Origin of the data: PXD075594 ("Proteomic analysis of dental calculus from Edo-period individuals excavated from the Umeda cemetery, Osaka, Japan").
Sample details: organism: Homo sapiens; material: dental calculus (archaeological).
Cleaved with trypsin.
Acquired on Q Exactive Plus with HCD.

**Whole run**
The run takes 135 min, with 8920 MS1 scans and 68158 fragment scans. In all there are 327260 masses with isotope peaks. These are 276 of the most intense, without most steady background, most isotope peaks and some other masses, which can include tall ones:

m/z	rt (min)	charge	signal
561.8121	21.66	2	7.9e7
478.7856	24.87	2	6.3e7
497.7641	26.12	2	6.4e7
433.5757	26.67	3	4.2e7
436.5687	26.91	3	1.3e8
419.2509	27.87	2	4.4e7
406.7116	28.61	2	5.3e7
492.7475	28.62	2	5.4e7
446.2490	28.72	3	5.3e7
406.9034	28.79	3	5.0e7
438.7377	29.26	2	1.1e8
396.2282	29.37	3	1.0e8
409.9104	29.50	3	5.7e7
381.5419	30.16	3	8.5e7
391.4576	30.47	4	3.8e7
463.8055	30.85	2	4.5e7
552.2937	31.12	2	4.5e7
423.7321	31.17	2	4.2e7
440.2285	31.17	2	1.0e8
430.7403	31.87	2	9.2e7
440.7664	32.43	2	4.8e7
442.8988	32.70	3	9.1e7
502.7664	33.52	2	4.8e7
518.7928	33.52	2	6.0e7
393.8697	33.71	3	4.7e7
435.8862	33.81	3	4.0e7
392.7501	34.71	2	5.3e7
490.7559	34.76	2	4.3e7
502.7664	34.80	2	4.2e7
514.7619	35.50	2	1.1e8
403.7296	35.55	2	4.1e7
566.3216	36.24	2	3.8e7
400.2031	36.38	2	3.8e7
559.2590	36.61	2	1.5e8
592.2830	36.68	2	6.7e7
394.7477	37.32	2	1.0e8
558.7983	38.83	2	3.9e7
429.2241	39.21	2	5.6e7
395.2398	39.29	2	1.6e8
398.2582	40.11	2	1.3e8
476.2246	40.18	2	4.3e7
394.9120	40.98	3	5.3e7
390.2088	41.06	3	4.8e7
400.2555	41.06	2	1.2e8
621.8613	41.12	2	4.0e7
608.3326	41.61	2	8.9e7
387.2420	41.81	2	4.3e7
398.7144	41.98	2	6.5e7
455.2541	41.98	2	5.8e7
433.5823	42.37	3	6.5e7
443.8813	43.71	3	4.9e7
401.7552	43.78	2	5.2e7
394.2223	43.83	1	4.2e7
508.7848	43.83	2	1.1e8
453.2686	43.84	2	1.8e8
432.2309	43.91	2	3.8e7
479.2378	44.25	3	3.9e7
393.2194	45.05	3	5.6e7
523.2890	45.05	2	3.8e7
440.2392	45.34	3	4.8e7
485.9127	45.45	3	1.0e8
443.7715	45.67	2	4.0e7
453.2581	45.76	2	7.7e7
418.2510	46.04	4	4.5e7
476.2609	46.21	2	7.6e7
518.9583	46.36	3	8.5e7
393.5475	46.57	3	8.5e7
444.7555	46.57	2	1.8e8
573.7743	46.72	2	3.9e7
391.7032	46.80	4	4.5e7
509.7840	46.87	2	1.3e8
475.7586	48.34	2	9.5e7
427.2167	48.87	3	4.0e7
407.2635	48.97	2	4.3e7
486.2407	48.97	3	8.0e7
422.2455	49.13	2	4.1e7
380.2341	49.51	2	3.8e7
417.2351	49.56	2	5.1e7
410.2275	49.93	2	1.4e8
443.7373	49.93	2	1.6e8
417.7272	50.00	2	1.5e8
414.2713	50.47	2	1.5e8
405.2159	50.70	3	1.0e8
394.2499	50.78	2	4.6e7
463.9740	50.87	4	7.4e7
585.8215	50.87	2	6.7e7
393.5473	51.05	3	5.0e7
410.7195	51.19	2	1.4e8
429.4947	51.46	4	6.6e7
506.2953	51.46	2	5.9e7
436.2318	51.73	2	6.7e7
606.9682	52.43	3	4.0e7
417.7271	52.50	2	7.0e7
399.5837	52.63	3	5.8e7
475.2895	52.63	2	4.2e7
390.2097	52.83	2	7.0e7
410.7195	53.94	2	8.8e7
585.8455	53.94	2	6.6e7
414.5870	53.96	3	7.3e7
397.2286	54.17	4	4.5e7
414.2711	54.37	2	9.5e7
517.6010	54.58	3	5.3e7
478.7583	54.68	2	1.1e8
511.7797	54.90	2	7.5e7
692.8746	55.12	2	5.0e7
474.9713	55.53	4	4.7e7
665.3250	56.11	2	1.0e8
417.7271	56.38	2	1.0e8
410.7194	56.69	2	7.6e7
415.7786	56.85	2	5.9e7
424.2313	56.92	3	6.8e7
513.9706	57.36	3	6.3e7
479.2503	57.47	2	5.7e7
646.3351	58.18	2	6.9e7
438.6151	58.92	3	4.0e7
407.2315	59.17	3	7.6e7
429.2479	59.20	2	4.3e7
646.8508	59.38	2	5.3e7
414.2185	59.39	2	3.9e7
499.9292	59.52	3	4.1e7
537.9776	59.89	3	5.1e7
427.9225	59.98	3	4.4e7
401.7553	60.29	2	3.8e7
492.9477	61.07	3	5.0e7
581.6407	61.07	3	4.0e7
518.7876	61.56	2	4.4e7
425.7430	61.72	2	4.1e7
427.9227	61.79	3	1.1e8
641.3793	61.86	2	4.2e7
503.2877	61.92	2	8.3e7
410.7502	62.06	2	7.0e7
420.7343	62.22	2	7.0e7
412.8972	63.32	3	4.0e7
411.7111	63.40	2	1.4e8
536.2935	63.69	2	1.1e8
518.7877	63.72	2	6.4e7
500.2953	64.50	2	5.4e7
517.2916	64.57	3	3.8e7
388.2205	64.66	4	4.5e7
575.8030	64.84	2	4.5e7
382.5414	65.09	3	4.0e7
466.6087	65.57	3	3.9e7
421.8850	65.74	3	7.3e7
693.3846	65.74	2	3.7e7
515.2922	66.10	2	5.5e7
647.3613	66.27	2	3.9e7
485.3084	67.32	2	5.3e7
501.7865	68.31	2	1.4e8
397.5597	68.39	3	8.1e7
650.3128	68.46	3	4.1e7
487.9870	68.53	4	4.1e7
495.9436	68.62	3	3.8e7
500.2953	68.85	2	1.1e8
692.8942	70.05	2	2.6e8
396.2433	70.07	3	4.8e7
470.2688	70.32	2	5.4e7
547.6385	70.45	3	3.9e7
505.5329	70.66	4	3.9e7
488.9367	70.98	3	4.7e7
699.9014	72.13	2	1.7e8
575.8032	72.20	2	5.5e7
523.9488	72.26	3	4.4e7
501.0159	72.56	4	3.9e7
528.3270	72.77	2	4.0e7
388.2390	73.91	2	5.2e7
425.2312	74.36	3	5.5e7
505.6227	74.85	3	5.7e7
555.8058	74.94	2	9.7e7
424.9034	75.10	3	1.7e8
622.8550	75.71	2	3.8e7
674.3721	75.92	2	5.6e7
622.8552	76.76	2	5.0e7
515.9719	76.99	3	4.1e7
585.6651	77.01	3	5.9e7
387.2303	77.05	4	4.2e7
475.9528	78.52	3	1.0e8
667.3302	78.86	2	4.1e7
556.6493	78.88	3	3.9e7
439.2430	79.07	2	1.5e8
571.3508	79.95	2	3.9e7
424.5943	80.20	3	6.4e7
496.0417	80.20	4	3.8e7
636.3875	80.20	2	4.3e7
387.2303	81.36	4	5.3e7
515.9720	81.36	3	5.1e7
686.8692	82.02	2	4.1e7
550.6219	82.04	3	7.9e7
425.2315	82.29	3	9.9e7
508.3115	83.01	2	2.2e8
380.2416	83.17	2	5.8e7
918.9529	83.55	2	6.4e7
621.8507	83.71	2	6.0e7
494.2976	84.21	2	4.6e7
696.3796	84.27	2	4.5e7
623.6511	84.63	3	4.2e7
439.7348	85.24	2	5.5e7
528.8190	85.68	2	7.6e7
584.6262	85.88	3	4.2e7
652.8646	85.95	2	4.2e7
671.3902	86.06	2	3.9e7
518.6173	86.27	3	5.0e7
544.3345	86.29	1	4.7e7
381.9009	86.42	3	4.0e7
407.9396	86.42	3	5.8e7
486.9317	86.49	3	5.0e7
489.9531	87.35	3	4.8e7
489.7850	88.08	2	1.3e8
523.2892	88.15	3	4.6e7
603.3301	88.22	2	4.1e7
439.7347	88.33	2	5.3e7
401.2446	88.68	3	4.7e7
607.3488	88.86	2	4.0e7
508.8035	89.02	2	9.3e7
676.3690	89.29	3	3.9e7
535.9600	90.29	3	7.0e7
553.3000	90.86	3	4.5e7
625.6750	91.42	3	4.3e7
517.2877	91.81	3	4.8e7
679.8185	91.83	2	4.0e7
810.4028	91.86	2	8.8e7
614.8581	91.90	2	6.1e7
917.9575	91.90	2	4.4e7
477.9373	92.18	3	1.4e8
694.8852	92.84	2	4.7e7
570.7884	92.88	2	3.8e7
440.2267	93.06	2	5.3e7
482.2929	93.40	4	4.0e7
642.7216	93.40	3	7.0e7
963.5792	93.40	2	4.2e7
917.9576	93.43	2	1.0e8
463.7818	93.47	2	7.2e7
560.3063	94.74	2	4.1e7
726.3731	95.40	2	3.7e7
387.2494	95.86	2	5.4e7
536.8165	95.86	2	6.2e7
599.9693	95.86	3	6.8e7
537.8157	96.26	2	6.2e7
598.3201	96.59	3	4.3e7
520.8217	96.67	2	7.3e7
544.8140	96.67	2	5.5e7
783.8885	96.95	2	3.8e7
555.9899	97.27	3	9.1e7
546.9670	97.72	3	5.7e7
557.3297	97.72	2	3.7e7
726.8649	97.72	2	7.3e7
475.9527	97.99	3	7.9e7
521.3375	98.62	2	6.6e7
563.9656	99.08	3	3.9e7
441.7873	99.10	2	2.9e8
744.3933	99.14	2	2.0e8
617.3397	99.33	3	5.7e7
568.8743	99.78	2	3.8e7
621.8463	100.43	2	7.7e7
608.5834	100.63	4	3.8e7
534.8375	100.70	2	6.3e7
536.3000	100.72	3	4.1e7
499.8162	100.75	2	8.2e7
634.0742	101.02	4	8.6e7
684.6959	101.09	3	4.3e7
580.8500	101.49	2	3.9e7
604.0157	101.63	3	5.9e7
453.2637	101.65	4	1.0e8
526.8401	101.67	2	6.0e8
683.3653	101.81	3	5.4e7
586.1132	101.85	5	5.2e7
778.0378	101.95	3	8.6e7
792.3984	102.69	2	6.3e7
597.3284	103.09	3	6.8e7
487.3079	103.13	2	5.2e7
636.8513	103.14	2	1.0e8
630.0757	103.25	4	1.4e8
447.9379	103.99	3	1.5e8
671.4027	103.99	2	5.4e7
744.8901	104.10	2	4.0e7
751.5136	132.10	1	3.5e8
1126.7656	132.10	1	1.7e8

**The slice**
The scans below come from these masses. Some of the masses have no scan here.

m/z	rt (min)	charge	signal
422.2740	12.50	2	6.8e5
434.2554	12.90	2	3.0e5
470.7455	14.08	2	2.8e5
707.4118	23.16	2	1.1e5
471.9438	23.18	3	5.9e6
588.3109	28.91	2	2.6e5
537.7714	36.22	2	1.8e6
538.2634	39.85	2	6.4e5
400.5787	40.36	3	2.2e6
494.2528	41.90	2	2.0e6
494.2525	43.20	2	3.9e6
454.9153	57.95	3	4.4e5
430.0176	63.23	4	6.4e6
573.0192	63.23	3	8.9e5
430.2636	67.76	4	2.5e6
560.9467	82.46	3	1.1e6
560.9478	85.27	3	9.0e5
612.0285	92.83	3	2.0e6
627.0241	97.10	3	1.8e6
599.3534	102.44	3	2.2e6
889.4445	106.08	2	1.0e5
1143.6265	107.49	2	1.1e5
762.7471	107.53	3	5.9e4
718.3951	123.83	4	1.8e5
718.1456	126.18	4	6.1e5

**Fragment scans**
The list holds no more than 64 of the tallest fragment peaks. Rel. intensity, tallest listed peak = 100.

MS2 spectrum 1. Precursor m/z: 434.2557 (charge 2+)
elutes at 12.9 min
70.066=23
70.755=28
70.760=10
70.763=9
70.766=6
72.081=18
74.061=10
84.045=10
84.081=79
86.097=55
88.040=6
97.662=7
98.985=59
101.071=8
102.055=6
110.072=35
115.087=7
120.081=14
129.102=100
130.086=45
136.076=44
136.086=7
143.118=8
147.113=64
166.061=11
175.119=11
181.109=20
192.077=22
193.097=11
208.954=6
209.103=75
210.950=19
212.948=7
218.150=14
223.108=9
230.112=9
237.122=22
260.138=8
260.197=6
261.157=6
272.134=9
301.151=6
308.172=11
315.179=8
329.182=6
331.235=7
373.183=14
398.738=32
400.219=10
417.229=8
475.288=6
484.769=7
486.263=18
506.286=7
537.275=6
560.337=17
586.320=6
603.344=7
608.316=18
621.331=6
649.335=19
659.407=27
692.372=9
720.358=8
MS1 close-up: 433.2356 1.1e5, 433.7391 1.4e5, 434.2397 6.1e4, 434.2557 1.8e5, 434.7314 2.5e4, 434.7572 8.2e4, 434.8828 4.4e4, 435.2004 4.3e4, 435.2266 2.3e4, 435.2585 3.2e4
Plausible peptides: {"SQIAHALK": 0.75, "AGLHASAIK": 0.05}
The fragments do not clearly separate these candidates.
Ion assignments for the first candidate: 84.045 [imm Q-NH3], 84.081 [imm K-NH3], 86.097 [imm L/I], 101.071 [imm Q], 110.072 [imm H], 129.102 [y1-H2O], 130.086 [y1-NH3], 147.113 [y1], 260.138 [b5-H2O(2+)], 260.197 [y2], 329.182 [b3], 331.235 [y3], 400.219 [b4], 537.275 [b5], 608.316 [b6]

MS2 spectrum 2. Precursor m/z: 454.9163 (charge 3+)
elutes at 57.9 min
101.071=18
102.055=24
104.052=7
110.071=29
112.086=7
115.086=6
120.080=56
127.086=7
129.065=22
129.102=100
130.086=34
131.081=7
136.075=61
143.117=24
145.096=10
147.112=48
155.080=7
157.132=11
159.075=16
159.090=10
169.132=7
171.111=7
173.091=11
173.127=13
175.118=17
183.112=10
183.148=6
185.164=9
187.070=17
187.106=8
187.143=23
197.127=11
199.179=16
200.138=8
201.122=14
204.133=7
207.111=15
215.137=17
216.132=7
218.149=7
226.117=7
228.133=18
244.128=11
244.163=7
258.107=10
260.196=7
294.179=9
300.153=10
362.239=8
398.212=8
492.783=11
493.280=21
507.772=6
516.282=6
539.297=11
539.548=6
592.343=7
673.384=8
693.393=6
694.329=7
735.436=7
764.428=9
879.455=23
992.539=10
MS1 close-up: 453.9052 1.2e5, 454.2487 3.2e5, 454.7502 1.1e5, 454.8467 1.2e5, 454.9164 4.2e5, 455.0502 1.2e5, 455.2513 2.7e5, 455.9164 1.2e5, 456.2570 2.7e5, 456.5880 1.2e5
Plausible peptides: {"AGEIIDATVMSKK": 0.99}
Ion assignments: 101.071 [a2], 102.055 [imm E], 104.052 [imm M], 129.065 [b2], 129.102 [y1-H2O], 130.086 [y1-NH3], 147.112 [y1], 258.107 [b3], 300.153 [internal GEI], 362.239 [y3], 493.280 [y4], 592.343 [y5], 693.393 [y6], 764.428 [y7], 879.455 [y8], 992.539 [y9]

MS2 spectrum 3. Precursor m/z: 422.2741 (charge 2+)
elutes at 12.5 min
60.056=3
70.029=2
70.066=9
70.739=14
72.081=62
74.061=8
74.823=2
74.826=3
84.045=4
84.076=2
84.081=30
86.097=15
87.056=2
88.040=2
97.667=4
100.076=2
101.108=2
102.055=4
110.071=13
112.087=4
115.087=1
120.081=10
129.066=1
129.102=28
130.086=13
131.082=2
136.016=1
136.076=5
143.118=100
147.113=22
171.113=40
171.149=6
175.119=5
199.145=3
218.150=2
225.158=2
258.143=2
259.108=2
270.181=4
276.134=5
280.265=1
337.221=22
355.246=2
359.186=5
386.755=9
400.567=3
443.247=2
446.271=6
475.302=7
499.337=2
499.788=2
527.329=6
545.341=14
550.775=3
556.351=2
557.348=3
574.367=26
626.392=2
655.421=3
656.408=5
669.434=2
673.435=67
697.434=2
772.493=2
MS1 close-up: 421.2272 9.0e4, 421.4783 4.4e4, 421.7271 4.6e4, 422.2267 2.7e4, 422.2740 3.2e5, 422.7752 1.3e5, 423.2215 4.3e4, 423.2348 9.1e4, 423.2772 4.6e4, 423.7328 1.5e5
Plausible peptides: {"AVVVRTAK": 0.85}
Ion assignments: 72.081 [imm V], 74.061 [imm T], 84.081 [imm K-NH3], 101.108 [imm K], 112.087 [imm R-NH3], 129.102 [y1-H2O], 130.086 [y1-NH3], 143.118 [a2], 147.113 [y1], 171.113 [b2], 171.149 [internal VV-CO], 199.145 [internal VV], 218.150 [y2], 270.181 [b3], 337.221 [y6(2+)], 355.246 [internal VVR], 386.755 [y7(2+)], 475.302 [y4], 556.351 [y5-H2O], 574.367 [y5], 626.392 [b6], 655.421 [y6-H2O], 656.408 [y6-NH3], 673.435 [y6], 697.434 [b7]

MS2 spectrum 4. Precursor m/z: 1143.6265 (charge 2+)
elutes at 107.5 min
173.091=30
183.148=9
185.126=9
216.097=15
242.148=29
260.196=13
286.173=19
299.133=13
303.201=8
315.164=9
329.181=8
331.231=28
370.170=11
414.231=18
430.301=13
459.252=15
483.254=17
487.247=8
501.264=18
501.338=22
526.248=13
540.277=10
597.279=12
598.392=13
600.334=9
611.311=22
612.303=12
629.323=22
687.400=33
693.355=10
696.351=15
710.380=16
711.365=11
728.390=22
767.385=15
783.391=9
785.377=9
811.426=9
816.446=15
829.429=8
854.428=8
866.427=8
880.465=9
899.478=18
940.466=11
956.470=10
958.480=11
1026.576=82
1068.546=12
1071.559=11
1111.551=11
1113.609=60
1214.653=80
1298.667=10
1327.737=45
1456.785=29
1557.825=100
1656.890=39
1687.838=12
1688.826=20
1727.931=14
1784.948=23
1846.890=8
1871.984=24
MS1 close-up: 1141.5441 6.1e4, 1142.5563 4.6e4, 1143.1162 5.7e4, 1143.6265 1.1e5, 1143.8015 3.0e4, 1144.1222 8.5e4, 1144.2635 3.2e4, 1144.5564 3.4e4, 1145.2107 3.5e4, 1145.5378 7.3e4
Plausible peptides: {"TALQSGAVTEITSPLEGEAVALK as its M+1 isotope": 0.90}
Ion assignments: 173.091 [b2], 185.126 [internal AL], 216.097 [internal QS], 242.148 [internal LQ], 260.196 [y2], 286.173 [b3], 315.164 [internal SGAV], 329.181 [internal LQS], 331.231 [y3], 414.231 [b4], 430.301 [y4], 483.254 [b5-H2O], 501.264 [b5], 501.338 [y5], 526.248 [internal PLEGE], 540.277 [b6-H2O], 611.311 [b7-H2O], 612.303 [b7-NH3], 629.323 [b7], 687.400 [y7], 710.380 [b8-H2O], 711.365 [b8-NH3], 728.390 [b8], 811.426 [b9-H2O], 816.446 [y8], 829.429 [b9], 940.466 [b10-H2O], 958.480 [b10], 1026.576 [y10], 1071.559 [b11], 1113.609 [y11], 1214.653 [y12], 1327.737 [y13], 1456.785 [y14], 1557.825 [y15], 1656.890 [y16], 1727.931 [y17], 1784.948 [y18], 1871.984 [y19]

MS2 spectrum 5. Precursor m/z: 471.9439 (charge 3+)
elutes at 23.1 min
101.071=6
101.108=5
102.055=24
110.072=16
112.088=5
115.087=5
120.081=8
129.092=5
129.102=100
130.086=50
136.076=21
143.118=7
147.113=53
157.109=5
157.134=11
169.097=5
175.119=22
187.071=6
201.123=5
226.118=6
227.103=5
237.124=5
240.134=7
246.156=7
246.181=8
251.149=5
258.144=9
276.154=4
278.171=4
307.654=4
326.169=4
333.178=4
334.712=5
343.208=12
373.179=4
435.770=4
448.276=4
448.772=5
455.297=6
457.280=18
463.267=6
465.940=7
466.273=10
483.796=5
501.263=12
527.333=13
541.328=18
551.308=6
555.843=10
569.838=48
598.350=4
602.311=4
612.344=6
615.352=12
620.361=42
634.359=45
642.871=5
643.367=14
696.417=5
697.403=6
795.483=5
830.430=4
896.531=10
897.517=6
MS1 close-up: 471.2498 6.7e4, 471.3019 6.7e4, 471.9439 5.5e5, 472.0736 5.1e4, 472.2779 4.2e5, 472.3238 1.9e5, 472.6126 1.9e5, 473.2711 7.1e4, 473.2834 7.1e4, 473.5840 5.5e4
Plausible peptides: {"STRRVIVTPAGEK": 0.99}
Ion assignments: 101.108 [imm K], 102.055 [imm E], 112.088 [imm R-NH3], 129.102 [y1-H2O], 130.086 [y1-NH3], 147.113 [y1], 226.118 [internal PAG], 251.149 [b4(2+)], 258.144 [y2-H2O], 276.154 [y2], 333.178 [y3], 448.276 [b8-H2O(2+)], 448.772 [b8-NH3(2+)], 457.280 [b8(2+)], 465.940 [prec-H2O(3+)], 466.273 [prec-NH3(3+)], 501.263 [y5], 541.328 [b10(2+)], 569.838 [b11(2+)], 602.311 [y6], 634.359 [b12(2+)], 696.417 [b6-NH3], 795.483 [b7-NH3], 896.531 [b8-NH3]

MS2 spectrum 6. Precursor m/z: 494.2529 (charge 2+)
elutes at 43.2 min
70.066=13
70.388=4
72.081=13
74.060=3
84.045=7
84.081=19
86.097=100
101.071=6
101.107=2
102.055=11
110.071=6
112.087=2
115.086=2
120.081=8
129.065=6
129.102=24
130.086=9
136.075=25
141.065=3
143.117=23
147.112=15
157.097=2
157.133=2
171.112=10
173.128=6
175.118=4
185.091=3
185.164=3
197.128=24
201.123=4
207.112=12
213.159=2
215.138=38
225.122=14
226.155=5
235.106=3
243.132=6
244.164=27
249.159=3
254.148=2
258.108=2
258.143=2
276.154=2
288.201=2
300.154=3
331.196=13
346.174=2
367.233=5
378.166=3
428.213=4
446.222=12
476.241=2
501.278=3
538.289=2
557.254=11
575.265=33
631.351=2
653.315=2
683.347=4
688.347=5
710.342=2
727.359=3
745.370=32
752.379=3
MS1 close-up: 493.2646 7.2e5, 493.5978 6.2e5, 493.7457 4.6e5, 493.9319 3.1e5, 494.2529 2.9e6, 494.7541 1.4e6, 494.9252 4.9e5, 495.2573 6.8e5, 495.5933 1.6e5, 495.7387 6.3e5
Plausible peptides: {"ELGLEDSPK": 0.99}
Ion assignments: 70.066 [imm P], 84.045 [imm E-H2O], 84.081 [imm K-NH3], 86.097 [imm L/I], 101.107 [imm K], 102.055 [a1], 129.102 [y1-H2O], 130.086 [y1-NH3], 143.117 [internal LG-CO], 147.112 [y1], 157.097 [internal SP-CO], 171.112 [internal LG], 185.091 [internal SP], 215.138 [a2], 225.122 [b2-H2O], 226.155 [y2-H2O], 243.132 [b2], 244.164 [y2], 300.154 [b3], 331.196 [y3], 428.213 [y4-H2O], 446.222 [y4], 557.254 [y5-H2O], 575.265 [y5], 688.347 [y6], 727.359 [y7-H2O], 745.370 [y7]

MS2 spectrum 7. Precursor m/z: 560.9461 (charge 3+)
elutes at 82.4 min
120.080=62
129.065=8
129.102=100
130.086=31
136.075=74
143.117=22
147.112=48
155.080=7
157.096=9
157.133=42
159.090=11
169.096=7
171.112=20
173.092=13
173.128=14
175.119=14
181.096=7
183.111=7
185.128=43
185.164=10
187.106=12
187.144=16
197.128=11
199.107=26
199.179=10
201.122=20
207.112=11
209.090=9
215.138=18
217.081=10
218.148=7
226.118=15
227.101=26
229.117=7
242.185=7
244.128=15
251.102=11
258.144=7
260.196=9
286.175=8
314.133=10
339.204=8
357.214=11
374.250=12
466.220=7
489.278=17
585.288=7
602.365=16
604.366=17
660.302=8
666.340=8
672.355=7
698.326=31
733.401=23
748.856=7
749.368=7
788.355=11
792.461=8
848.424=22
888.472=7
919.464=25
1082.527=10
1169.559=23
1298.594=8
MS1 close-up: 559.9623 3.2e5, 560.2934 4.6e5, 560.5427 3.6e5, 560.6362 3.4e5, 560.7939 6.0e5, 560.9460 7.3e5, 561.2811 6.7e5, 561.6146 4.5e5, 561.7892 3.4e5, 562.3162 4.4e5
Plausible peptides: {"IATPESYADMLDRAK": 0.50, "IATPESYADMIDRAK": 0.50}
The sequence fits with Ile and with Leu.
Ion assignments for the first candidate: 129.102 [y1-H2O], 130.086 [y1-NH3], 136.075 [imm Y], 147.112 [y1], 155.080 [internal AT-H2O], 157.133 [a2], 171.112 [internal TP-CO], 173.092 [internal AT], 181.096 [internal TP-H2O], 185.128 [b2], 199.107 [internal TP], 201.122 [y2-NH3], 209.090 [internal PE-H2O], 217.081 [internal ES], 218.148 [y2], 227.101 [internal PE], 229.117 [internal LD], 251.102 [internal SY], 286.175 [b3], 314.133 [internal PES], 374.250 [y3], 489.278 [y4], 585.288 [y10(2+)], 602.365 [y5], 698.326 [y12(2+)], 733.401 [y6], 748.856 [y13(2+)], 848.424 [y7], 919.464 [y8], 1082.527 [y9], 1169.559 [y10], 1298.594 [y11]

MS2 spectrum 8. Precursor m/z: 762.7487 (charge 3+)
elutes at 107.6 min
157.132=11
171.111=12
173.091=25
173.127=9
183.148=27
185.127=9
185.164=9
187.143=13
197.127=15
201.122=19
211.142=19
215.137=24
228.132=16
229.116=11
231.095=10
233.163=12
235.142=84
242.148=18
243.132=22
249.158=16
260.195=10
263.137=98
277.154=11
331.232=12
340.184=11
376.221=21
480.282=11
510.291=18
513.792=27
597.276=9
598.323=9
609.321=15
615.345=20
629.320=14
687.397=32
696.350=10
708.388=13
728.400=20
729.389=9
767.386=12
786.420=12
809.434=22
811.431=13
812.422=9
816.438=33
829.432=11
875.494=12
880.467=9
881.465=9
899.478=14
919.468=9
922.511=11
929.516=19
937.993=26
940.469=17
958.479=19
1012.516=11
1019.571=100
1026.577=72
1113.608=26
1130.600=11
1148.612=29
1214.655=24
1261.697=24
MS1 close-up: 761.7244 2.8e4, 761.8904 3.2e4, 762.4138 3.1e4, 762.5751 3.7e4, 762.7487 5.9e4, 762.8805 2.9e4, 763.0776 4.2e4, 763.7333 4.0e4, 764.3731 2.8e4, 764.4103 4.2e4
Plausible peptides: {"TALQSGAVTEITSPLEGEAVALK as its M+1 isotope": 0.99}
Ion assignments: 173.091 [b2], 228.132 [internal GAV], 242.148 [internal AVA], 260.195 [y2], 331.232 [y3], 340.184 [internal PLE], 513.792 [y10(2+)], 629.320 [b7], 687.397 [y7], 811.431 [b9-H2O], 816.438 [y8], 829.432 [b9], 929.516 [y9], 940.469 [b10-H2O], 958.479 [b10], 1026.577 [y10], 1113.608 [y11], 1214.655 [y12]

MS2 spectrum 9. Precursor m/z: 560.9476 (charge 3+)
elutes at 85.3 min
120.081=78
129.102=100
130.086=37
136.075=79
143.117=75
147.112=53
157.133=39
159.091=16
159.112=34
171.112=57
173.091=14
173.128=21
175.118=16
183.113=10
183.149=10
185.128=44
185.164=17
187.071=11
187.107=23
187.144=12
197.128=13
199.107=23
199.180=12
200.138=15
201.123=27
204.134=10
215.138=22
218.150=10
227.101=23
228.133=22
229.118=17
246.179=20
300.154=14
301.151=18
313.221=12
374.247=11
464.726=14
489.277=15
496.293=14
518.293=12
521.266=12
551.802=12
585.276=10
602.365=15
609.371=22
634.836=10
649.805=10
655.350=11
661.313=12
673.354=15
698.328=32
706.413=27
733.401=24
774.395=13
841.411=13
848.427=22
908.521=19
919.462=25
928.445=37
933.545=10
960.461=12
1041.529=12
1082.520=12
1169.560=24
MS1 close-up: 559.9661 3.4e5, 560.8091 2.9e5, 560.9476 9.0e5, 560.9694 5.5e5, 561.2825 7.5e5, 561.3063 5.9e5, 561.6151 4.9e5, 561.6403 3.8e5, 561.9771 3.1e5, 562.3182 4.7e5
Plausible peptides: {"IATPESYADMLDRAK": 0.50, "IATPESYADMIDRAK": 0.50}
The sequence fits with Ile and with Leu.
Ion assignments for the first candidate: 129.102 [y1-H2O], 130.086 [y1-NH3], 136.075 [imm Y], 147.112 [y1], 157.133 [a2], 185.128 [b2], 200.138 [y2-H2O], 201.123 [y2-NH3], 218.150 [y2], 374.247 [y3], 489.277 [y4], 585.276 [y10(2+)], 602.365 [y5], 649.805 [y11(2+)], 698.328 [y12(2+)], 733.401 [y6], 848.427 [y7], 919.462 [y8], 1082.520 [y9], 1169.560 [y10]

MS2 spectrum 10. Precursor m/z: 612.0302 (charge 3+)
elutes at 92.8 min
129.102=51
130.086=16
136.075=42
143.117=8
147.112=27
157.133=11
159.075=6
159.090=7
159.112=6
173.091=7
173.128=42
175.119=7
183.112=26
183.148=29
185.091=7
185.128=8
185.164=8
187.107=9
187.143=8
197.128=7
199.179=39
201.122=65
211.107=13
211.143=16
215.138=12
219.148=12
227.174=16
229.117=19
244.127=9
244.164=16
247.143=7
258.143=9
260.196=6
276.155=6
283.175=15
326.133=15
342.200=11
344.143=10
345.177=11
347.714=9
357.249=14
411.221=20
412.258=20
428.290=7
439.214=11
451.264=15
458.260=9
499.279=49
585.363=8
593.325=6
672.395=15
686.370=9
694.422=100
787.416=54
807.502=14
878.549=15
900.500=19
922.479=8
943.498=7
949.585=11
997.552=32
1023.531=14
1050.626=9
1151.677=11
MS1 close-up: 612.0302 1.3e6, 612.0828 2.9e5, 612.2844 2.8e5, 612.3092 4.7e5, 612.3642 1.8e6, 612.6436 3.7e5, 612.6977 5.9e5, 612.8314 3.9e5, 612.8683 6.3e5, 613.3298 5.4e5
Plausible peptides: {"EVDIIITTAAIPGKPAPK": 0.99}
Ion assignments: 129.102 [y1-H2O], 130.086 [y1-NH3], 147.112 [y1], 201.122 [a2], 211.107 [b2-H2O], 229.117 [b2], 244.127 [internal TAA], 244.164 [y2], 283.175 [internal PGK], 326.133 [b3-H2O], 342.200 [internal DII], 344.143 [b3], 345.177 [internal TTAA], 347.714 [y7(2+)], 412.258 [y4], 439.214 [b4-H2O], 451.264 [internal PGKPA], 694.422 [y7], 807.502 [y8], 878.549 [y9], 949.585 [y10], 1050.626 [y11], 1151.677 [y12]

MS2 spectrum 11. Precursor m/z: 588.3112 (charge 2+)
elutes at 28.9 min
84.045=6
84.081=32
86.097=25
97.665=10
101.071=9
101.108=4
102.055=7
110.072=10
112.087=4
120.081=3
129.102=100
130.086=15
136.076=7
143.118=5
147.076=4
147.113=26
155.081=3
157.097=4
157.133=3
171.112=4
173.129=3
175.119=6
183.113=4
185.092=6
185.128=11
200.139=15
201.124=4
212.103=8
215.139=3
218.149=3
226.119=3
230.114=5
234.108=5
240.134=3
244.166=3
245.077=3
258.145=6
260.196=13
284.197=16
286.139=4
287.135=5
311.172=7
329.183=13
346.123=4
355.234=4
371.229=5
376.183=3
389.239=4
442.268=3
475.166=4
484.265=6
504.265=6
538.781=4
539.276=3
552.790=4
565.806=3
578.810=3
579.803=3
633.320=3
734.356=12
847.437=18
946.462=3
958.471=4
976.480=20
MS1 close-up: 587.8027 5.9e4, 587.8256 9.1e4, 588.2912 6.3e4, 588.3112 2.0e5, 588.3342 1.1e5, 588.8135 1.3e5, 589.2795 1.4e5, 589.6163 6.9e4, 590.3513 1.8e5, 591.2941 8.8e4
Plausible peptides: {"AKEITEDELK": 0.99}
Ion assignments: 84.045 [imm E-H2O], 84.081 [imm K-NH3], 86.097 [imm L/I], 101.108 [imm K], 102.055 [imm E], 129.102 [y1-H2O], 130.086 [y1-NH3], 147.113 [y1], 183.113 [b2-NH3], 200.139 [b2], 260.196 [y2], 311.172 [b3-H2O], 329.183 [b3], 346.123 [internal TED], 371.229 [y3-H2O], 389.239 [y3], 442.268 [b4], 475.166 [internal TEDE], 504.265 [y4], 552.790 [y9(2+)], 579.803 [prec-NH3(2+)], 734.356 [y6], 847.437 [y7], 958.471 [y8-H2O], 976.480 [y8]

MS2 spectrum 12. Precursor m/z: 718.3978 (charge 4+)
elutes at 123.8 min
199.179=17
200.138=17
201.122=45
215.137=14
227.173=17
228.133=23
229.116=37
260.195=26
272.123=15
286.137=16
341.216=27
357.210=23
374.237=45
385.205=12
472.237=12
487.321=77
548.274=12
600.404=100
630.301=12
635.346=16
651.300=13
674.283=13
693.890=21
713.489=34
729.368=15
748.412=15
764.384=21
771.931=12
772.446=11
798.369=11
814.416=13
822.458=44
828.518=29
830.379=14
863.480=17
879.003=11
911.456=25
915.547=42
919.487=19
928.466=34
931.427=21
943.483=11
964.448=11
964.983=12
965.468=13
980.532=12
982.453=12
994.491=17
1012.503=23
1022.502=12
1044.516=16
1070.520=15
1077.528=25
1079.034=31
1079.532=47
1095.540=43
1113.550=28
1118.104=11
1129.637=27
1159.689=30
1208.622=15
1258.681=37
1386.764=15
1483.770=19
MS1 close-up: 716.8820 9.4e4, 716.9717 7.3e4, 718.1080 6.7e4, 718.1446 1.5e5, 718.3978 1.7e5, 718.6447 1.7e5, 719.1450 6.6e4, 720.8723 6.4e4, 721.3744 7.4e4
Plausible peptides: {"IDGVLHEFTTITGVKEDVSDILLNIK as its M+1 isotope": 0.99}
Ion assignments: 199.179 [internal IL-CO], 200.138 [internal LN-CO], 201.122 [a2], 215.137 [internal TI], 227.173 [internal IL], 228.133 [internal LN], 229.116 [b2], 260.195 [y2], 272.123 [internal DGV], 286.137 [b3], 341.216 [internal LLN], 357.210 [y3-NH3], 374.237 [y3], 385.205 [b4], 472.237 [internal VKED], 487.321 [y4], 548.274 [b10-H2O(2+)], 600.404 [y5], 635.346 [b6], 693.890 [y12(2+)], 713.489 [y6], 764.384 [b7], 771.931 [y14(2+)], 822.458 [y15(2+)], 828.518 [y7], 879.003 [y16(2+)], 911.456 [b8], 915.547 [y8], 919.487 [y25(3+)], 928.466 [b17(2+)], 994.491 [b9-H2O], 1012.503 [b9], 1070.520 [b20-NH3(2+)], 1079.034 [b20(2+)], 1079.532 [b20(2+) iso1], 1095.540 [b10-H2O], 1113.550 [b10], 1118.104 [y20(2+)], 1129.637 [y10], 1208.622 [b11-H2O], 1258.681 [y11], 1386.764 [y12], 1483.770 [b14]

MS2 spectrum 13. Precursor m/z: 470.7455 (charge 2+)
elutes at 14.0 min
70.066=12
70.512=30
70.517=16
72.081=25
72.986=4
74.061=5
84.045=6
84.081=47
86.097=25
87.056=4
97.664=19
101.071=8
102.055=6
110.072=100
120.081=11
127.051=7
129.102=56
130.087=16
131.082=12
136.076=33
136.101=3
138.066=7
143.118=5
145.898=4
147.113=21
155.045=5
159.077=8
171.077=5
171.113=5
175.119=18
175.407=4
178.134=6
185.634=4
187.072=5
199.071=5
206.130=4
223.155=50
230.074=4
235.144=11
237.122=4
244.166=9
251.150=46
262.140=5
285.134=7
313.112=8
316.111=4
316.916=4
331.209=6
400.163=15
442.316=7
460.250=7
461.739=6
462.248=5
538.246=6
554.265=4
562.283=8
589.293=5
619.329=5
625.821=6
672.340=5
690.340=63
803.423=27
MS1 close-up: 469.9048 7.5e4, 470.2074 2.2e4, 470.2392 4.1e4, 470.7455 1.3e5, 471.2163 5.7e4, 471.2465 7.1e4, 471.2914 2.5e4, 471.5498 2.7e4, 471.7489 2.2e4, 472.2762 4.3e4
Plausible peptides: {"HLTEQ[Deamidated]GVR": 0.99}
Ion assignments: 72.081 [imm V], 74.061 [imm T], 84.045 [imm E-H2O], 86.097 [imm L/I], 102.055 [imm E], 110.072 [imm H], 159.077 [internal Q[Deamidated]G-CO], 175.119 [y1], 187.072 [internal Q[Deamidated]G], 223.155 [a2], 251.150 [b2], 316.111 [internal EQ[Deamidated]G], 331.209 [y3], 460.250 [y4], 461.739 [prec-H2O(2+)], 589.293 [y5], 690.340 [y6], 803.423 [y7]

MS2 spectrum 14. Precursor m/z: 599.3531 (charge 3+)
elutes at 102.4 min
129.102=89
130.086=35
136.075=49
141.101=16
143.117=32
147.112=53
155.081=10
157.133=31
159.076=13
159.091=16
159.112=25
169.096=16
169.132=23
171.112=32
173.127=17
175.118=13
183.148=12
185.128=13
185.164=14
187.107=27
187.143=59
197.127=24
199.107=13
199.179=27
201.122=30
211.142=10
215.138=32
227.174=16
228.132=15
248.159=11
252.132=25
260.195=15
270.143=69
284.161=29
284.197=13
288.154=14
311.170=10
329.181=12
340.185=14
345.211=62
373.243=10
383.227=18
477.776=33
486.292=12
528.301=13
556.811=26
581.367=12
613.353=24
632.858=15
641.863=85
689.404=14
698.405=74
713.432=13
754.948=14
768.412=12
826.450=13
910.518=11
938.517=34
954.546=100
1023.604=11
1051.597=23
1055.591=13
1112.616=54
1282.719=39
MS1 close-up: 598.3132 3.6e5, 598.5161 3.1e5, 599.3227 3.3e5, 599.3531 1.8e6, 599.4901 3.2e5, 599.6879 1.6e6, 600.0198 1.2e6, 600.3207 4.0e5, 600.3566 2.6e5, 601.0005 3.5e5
Plausible peptides: {"VSTIIGLGTPWRGLPTK": 0.99}
Ion assignments: 129.102 [y1-H2O], 130.086 [y1-NH3], 143.117 [internal IG-CO], 147.112 [y1], 159.076 [internal GT], 159.091 [imm W], 159.112 [a2], 169.096 [b2-H2O], 171.112 [internal IG], 183.148 [internal LP-CO], 187.107 [b2], 187.143 [internal TI-CO], 197.127 [internal TI-H2O], 199.107 [internal TP], 199.179 [internal II-CO], 211.142 [internal LP], 215.138 [internal TI], 227.174 [internal II], 228.132 [internal GLG], 248.159 [y2], 270.143 [b3-H2O], 284.197 [internal IIG], 288.154 [b3], 329.181 [internal GLGT], 345.211 [y3], 383.227 [b4-H2O], 477.776 [y8(2+)], 528.301 [y9(2+)], 556.811 [y10(2+)], 613.353 [y11(2+)], 632.858 [b12-NH3(2+)], 641.863 [y12(2+)], 689.404 [y13-H2O(2+)], 698.405 [y13(2+)], 754.948 [y14(2+)], 954.546 [y8], 1055.591 [y9], 1112.616 [y10], 1282.719 [y12]

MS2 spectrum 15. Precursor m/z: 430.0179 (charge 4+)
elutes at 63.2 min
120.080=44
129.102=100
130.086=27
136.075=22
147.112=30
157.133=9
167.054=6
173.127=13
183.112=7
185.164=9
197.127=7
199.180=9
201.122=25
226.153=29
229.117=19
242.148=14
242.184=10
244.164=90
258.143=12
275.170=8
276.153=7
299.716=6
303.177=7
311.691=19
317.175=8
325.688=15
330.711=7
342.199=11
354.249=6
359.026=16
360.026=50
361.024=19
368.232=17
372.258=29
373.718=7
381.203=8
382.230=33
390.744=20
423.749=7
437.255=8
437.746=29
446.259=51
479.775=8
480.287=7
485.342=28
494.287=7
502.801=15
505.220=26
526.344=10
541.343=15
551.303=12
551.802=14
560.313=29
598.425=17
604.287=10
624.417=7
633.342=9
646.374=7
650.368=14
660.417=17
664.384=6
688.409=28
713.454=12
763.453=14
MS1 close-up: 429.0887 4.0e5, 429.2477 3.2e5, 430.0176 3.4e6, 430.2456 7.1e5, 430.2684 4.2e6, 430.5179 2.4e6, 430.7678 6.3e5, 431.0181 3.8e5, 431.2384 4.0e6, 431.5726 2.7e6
Plausible peptides: {"KRHEVLQLDLLKPK": 0.99}
Ion assignments: 129.102 [y1-H2O], 130.086 [y1-NH3], 147.112 [y1], 201.122 [internal EV-CO], 226.153 [y2-H2O], 229.117 [internal EV], 242.148 [internal LQ], 242.184 [internal LK], 244.164 [y2], 276.153 [b4(2+)], 299.716 [y5(2+)], 317.175 [b5-NH3(2+)], 325.688 [b5(2+)], 342.199 [internal EVL], 354.249 [y3-H2O], 372.258 [y3], 373.718 [b6-NH3(2+)], 382.230 [b6(2+)], 437.255 [b7-H2O(2+)], 437.746 [b7-NH3(2+)], 446.259 [b7(2+)], 485.342 [y4], 494.287 [b8-NH3(2+)], 502.801 [b8(2+)], 551.303 [b4], 551.802 [b9-NH3(2+)], 560.313 [b9(2+)], 598.425 [y5], 633.342 [b5-NH3], 650.368 [b5], 713.454 [y6], 763.453 [b6]

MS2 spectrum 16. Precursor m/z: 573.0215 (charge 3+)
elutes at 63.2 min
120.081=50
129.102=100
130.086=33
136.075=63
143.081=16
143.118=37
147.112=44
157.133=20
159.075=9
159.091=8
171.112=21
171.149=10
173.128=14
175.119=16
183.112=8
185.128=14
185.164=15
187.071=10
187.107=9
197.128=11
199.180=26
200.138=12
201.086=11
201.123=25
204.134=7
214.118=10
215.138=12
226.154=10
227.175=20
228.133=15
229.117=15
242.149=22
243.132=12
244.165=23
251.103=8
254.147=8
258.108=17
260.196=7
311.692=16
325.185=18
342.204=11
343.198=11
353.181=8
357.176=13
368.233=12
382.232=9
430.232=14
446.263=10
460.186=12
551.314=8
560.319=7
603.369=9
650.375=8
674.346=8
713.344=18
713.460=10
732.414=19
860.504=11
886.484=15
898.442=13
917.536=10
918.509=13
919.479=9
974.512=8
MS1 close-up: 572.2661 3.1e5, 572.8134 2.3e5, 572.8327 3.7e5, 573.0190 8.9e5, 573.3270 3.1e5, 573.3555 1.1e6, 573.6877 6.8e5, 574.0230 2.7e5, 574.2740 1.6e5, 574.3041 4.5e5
The same neutral mass as scan 15, at another charge and at about the same time. Shared peaks include scan 15's b4, b5, b6(2+), b7(2+), b9(2+), y1, y2 and y6.
Plausible peptides: {"KRHEVLQLDLLKPK": 0.90}
Ion assignments: 129.102 [y1-H2O], 130.086 [y1-NH3], 147.112 [y1], 226.154 [y2-H2O], 244.165 [y2], 382.232 [b6(2+)], 446.263 [b7(2+)], 551.314 [b4], 560.319 [b9(2+)], 650.375 [b5], 713.460 [y6]

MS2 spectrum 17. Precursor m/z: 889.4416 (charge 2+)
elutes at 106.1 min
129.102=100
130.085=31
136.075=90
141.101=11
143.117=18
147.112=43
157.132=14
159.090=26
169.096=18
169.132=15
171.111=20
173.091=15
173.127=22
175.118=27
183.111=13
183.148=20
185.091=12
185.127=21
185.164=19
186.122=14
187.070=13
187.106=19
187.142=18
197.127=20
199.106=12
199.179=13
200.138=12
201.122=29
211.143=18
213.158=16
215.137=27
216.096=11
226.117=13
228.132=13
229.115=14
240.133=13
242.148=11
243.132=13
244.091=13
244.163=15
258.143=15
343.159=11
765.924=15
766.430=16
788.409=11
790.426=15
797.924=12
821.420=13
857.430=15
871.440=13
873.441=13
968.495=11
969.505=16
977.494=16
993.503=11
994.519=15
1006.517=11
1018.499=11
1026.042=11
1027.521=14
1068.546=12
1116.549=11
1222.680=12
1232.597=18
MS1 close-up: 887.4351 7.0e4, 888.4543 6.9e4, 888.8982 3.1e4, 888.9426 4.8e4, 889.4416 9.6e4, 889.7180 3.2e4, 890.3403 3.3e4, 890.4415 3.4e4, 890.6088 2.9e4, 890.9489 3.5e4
Plausible peptides: no reliable match

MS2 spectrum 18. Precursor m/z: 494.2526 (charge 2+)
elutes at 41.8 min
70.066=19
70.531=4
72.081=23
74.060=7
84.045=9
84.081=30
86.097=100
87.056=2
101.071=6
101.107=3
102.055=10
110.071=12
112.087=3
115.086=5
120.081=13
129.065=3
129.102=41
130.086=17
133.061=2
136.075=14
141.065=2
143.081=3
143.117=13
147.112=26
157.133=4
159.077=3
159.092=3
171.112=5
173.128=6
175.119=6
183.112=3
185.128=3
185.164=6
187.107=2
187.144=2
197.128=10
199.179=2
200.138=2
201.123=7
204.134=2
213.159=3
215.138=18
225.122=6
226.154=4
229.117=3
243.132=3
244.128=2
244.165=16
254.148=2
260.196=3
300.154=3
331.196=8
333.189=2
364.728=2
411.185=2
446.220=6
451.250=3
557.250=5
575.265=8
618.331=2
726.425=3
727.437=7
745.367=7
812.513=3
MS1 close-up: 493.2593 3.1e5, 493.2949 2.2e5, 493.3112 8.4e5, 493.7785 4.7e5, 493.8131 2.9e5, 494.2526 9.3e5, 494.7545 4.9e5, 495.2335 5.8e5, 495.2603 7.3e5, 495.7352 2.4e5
Same precursor as scan 6. Recurring here: that scan's b2, b3, y1, y2, y3, y4, y5 and y7.
Plausible peptides: {"ELGLEDSPK": 0.99}
Ion assignments: 70.066 [imm P], 84.045 [imm E-H2O], 84.081 [imm K-NH3], 86.097 [imm L/I], 101.107 [imm K], 102.055 [a1], 129.102 [y1-H2O], 130.086 [y1-NH3], 143.117 [internal LG-CO], 147.112 [y1], 171.112 [internal LG], 215.138 [a2], 225.122 [b2-H2O], 226.154 [y2-H2O], 243.132 [b2], 244.165 [y2], 300.154 [b3], 331.196 [y3], 446.220 [y4], 557.250 [y5-H2O], 575.265 [y5], 745.367 [y7]

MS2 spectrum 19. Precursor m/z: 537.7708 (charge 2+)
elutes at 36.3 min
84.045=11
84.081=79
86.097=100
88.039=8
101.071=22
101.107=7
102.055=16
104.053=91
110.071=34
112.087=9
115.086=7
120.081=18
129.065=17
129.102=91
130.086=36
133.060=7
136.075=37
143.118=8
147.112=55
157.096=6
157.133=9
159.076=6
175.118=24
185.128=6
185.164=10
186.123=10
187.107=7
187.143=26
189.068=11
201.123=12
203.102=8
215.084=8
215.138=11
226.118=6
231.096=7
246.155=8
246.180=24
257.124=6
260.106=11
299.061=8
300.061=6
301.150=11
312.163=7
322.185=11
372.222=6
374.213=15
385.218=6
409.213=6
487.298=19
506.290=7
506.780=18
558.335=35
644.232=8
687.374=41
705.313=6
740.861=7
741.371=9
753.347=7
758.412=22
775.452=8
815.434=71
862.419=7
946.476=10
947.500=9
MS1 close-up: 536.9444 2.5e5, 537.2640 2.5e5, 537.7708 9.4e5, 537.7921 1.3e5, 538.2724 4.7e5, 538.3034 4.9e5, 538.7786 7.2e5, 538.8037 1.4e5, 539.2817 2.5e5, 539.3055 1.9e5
Plausible peptides: {"GAMGAEAIQAR": 0.99}
Ion assignments: 84.045 [imm E-H2O], 86.097 [imm L/I], 101.071 [a2], 102.055 [imm E], 104.053 [imm M], 112.087 [imm R-NH3], 129.065 [b2], 175.118 [y1], 246.155 [y2], 260.106 [b3], 374.213 [y3], 487.298 [y4], 558.335 [y5], 687.374 [y6], 758.412 [y7], 815.434 [y8], 946.476 [y9]

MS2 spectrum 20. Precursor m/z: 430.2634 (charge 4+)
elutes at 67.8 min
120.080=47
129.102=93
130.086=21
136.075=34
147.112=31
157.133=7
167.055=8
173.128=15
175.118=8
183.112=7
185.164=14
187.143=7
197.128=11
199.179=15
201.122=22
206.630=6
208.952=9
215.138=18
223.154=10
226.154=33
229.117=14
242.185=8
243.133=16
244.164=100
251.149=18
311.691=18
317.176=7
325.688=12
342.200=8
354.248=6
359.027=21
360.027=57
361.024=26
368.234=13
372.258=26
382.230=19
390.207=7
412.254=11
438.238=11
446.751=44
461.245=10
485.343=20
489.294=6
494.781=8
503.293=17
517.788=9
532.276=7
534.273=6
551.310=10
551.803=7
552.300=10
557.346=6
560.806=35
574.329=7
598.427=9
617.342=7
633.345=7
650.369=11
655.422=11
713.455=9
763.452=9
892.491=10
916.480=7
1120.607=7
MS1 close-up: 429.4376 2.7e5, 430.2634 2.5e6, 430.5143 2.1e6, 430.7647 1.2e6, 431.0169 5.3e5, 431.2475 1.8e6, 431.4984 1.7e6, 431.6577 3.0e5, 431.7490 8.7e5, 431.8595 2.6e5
Compared with scan 16, this peptide measures about 0.98 Da heavier. Shared peaks include scan 16's b5, b6(2+), y1, y2 and y6. Shifted by that mass, divided by the ion's charge: scan 16's b7(2+) to 446.751, b9(2+) to 560.806.
Plausible peptides: {"KRHEVLQ[Deamidated]LDLLKPK": 0.99}
Ion assignments: 129.102 [y1-H2O], 130.086 [y1-NH3], 147.112 [y1], 201.122 [internal EV-CO], 215.138 [internal LQ[Deamidated]-CO], 226.154 [y2-H2O], 229.117 [internal EV], 242.185 [internal LK], 243.133 [internal LQ[Deamidated]], 244.164 [y2], 317.176 [b5-NH3(2+)], 325.688 [b5(2+)], 342.200 [internal EVL], 354.248 [y3-H2O], 372.258 [y3], 382.230 [b6(2+)], 438.238 [b7-NH3(2+)], 446.751 [b7(2+)], 485.343 [y4], 494.781 [b8-NH3(2+)], 503.293 [b8(2+)], 534.273 [b4-NH3], 551.803 [b9-H2O(2+)], 552.300 [b9-H2O(2+) iso1], 560.806 [b9(2+)], 598.427 [y5], 617.342 [b10(2+)], 633.345 [b5-NH3], 650.369 [b5], 713.455 [y6], 763.452 [b6], 892.491 [b7], 1120.607 [b9]

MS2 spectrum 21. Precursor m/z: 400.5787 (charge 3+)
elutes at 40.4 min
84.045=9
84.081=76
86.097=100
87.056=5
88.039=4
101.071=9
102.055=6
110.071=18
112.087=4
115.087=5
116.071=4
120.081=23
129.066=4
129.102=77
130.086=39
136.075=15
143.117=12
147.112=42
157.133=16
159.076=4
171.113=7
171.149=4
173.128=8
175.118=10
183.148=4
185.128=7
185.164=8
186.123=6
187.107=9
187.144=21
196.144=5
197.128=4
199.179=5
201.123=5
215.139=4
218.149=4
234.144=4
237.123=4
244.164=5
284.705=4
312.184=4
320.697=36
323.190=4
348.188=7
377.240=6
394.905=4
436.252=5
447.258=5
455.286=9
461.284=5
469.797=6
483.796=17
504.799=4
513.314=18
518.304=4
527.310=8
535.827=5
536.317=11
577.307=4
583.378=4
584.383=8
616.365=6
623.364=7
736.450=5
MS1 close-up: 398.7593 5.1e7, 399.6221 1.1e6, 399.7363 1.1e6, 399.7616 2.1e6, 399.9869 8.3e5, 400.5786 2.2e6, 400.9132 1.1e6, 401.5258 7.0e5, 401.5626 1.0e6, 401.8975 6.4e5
Plausible peptides: {"RLRVDLVGGSK": 0.99}
Ion assignments: 84.081 [imm K-NH3], 86.097 [imm L/I], 88.039 [imm D], 112.087 [imm R-NH3], 129.102 [y1-H2O], 130.086 [y1-NH3], 147.112 [y1], 234.144 [y2], 312.184 [b5-NH3(2+)], 320.697 [b5(2+)], 348.188 [y4], 377.240 [b6(2+)], 394.905 [prec-NH3(3+)], 447.258 [y5], 455.286 [b8(2+)], 483.796 [b9(2+)], 513.314 [y10-H2O(2+)], 518.304 [b10-H2O(2+)], 527.310 [b10(2+)], 623.364 [b5-NH3], 736.450 [b6-NH3]

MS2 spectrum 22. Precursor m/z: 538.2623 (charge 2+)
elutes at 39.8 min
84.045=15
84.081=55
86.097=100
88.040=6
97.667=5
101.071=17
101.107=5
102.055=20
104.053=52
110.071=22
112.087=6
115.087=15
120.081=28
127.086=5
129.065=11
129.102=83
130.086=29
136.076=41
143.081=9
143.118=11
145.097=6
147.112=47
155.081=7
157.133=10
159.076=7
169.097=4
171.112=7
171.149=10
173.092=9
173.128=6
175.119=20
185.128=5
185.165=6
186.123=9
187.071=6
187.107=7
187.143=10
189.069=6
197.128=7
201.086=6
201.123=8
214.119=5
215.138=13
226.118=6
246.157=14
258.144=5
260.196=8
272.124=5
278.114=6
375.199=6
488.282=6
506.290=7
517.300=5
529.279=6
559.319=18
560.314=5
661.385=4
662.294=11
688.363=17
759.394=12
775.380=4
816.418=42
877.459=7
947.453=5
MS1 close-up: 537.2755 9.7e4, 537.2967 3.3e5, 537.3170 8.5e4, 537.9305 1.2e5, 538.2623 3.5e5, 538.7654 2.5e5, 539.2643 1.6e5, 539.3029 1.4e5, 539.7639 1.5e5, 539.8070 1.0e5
Against scan 19, the neutral mass is about 0.98 Da heavier. Shared peaks include scan 19's b2, y1 and y2. Shifted by that mass: that scan's y3 to 375.199, y4 to 488.282, y5 to 559.319, y6 to 688.363, y7 to 759.394.
Plausible peptides: {"GAMGAEAIQ[Deamidated]AR": 0.99}
Ion assignments: 84.045 [imm E-H2O], 86.097 [imm L/I], 101.071 [a2], 102.055 [imm E], 104.053 [imm M], 112.087 [imm R-NH3], 129.065 [b2], 175.119 [y1], 246.157 [y2], 272.124 [internal AEA], 375.199 [y3], 488.282 [y4], 559.319 [y5], 688.363 [y6], 759.394 [y7], 816.418 [y8], 947.453 [y9]

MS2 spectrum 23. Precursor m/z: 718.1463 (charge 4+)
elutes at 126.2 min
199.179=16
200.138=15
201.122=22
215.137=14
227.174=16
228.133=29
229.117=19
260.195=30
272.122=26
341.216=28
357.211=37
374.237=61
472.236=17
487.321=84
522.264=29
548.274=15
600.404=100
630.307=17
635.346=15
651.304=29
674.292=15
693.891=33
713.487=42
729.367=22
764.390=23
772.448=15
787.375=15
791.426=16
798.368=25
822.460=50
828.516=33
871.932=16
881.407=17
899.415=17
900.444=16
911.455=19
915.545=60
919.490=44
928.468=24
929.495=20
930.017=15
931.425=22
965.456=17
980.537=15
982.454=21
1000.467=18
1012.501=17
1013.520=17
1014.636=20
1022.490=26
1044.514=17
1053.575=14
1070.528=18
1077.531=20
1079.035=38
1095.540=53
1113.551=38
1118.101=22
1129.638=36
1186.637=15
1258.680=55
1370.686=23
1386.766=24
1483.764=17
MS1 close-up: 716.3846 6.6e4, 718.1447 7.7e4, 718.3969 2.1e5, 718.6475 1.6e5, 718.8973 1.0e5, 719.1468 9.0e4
Plausible peptides: {"IDGVLHEFTTITGVKEDVSDILLNIK": 0.99}
Ion assignments: 199.179 [internal IL-CO], 200.138 [internal LN-CO], 201.122 [a2], 215.137 [internal TI], 227.174 [internal IL], 228.133 [internal LN], 229.117 [b2], 260.195 [y2], 272.122 [internal DGV], 341.216 [internal LLN], 357.211 [y3-NH3], 374.237 [y3], 472.236 [internal VKED], 487.321 [y4], 548.274 [b10-H2O(2+)], 600.404 [y5], 635.346 [b6], 693.891 [y12(2+)], 713.487 [y6], 764.390 [b7], 791.426 [y21(3+)], 822.460 [y15(2+)], 828.516 [y7], 911.455 [b8], 915.545 [y8], 919.490 [y25(3+)], 928.468 [b17(2+)], 1012.501 [b9], 1053.575 [y19(2+)], 1070.528 [b20-NH3(2+)], 1079.035 [b20(2+)], 1095.540 [b10-H2O], 1113.551 [b10], 1118.101 [y20(2+)], 1129.638 [y10], 1186.637 [y21(2+)], 1258.680 [y11], 1386.766 [y12], 1483.764 [b14]

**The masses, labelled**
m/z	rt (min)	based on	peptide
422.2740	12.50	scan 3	AVVVRTAK
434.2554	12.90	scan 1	SQIAHALK (uncertain)
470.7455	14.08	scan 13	HLTEQ[Deamidated]GVR
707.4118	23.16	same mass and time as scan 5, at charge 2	STRRVIVTPAGEK
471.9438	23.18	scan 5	STRRVIVTPAGEK
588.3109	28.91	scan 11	AKEITEDELK
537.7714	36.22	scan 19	GAMGAEAIQAR
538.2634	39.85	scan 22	GAMGAEAIQ[Deamidated]AR
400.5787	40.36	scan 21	RLRVDLVGGSK
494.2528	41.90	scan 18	ELGLEDSPK
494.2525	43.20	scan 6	ELGLEDSPK
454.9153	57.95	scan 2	AGEIIDATVMSKK
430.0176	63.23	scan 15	KRHEVLQLDLLKPK
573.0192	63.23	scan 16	KRHEVLQLDLLKPK
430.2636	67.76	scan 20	KRHEVLQ[Deamidated]LDLLKPK
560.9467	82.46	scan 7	IATPESYADMLDRAK (I or L uncertain)
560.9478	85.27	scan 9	IATPESYADMLDRAK (I or L uncertain)
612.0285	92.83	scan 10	EVDIIITTAAIPGKPAPK
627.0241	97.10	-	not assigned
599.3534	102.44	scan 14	VSTIIGLGTPWRGLPTK
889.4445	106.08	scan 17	not assigned
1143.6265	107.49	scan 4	TALQSGAVTEITSPLEGEAVALK as its M+1 isotope
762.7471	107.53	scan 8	TALQSGAVTEITSPLEGEAVALK as its M+1 isotope
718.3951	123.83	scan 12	IDGVLHEFTTITGVKEDVSDILLNIK as its M+1 isotope
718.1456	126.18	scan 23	IDGVLHEFTTITGVKEDVSDILLNIK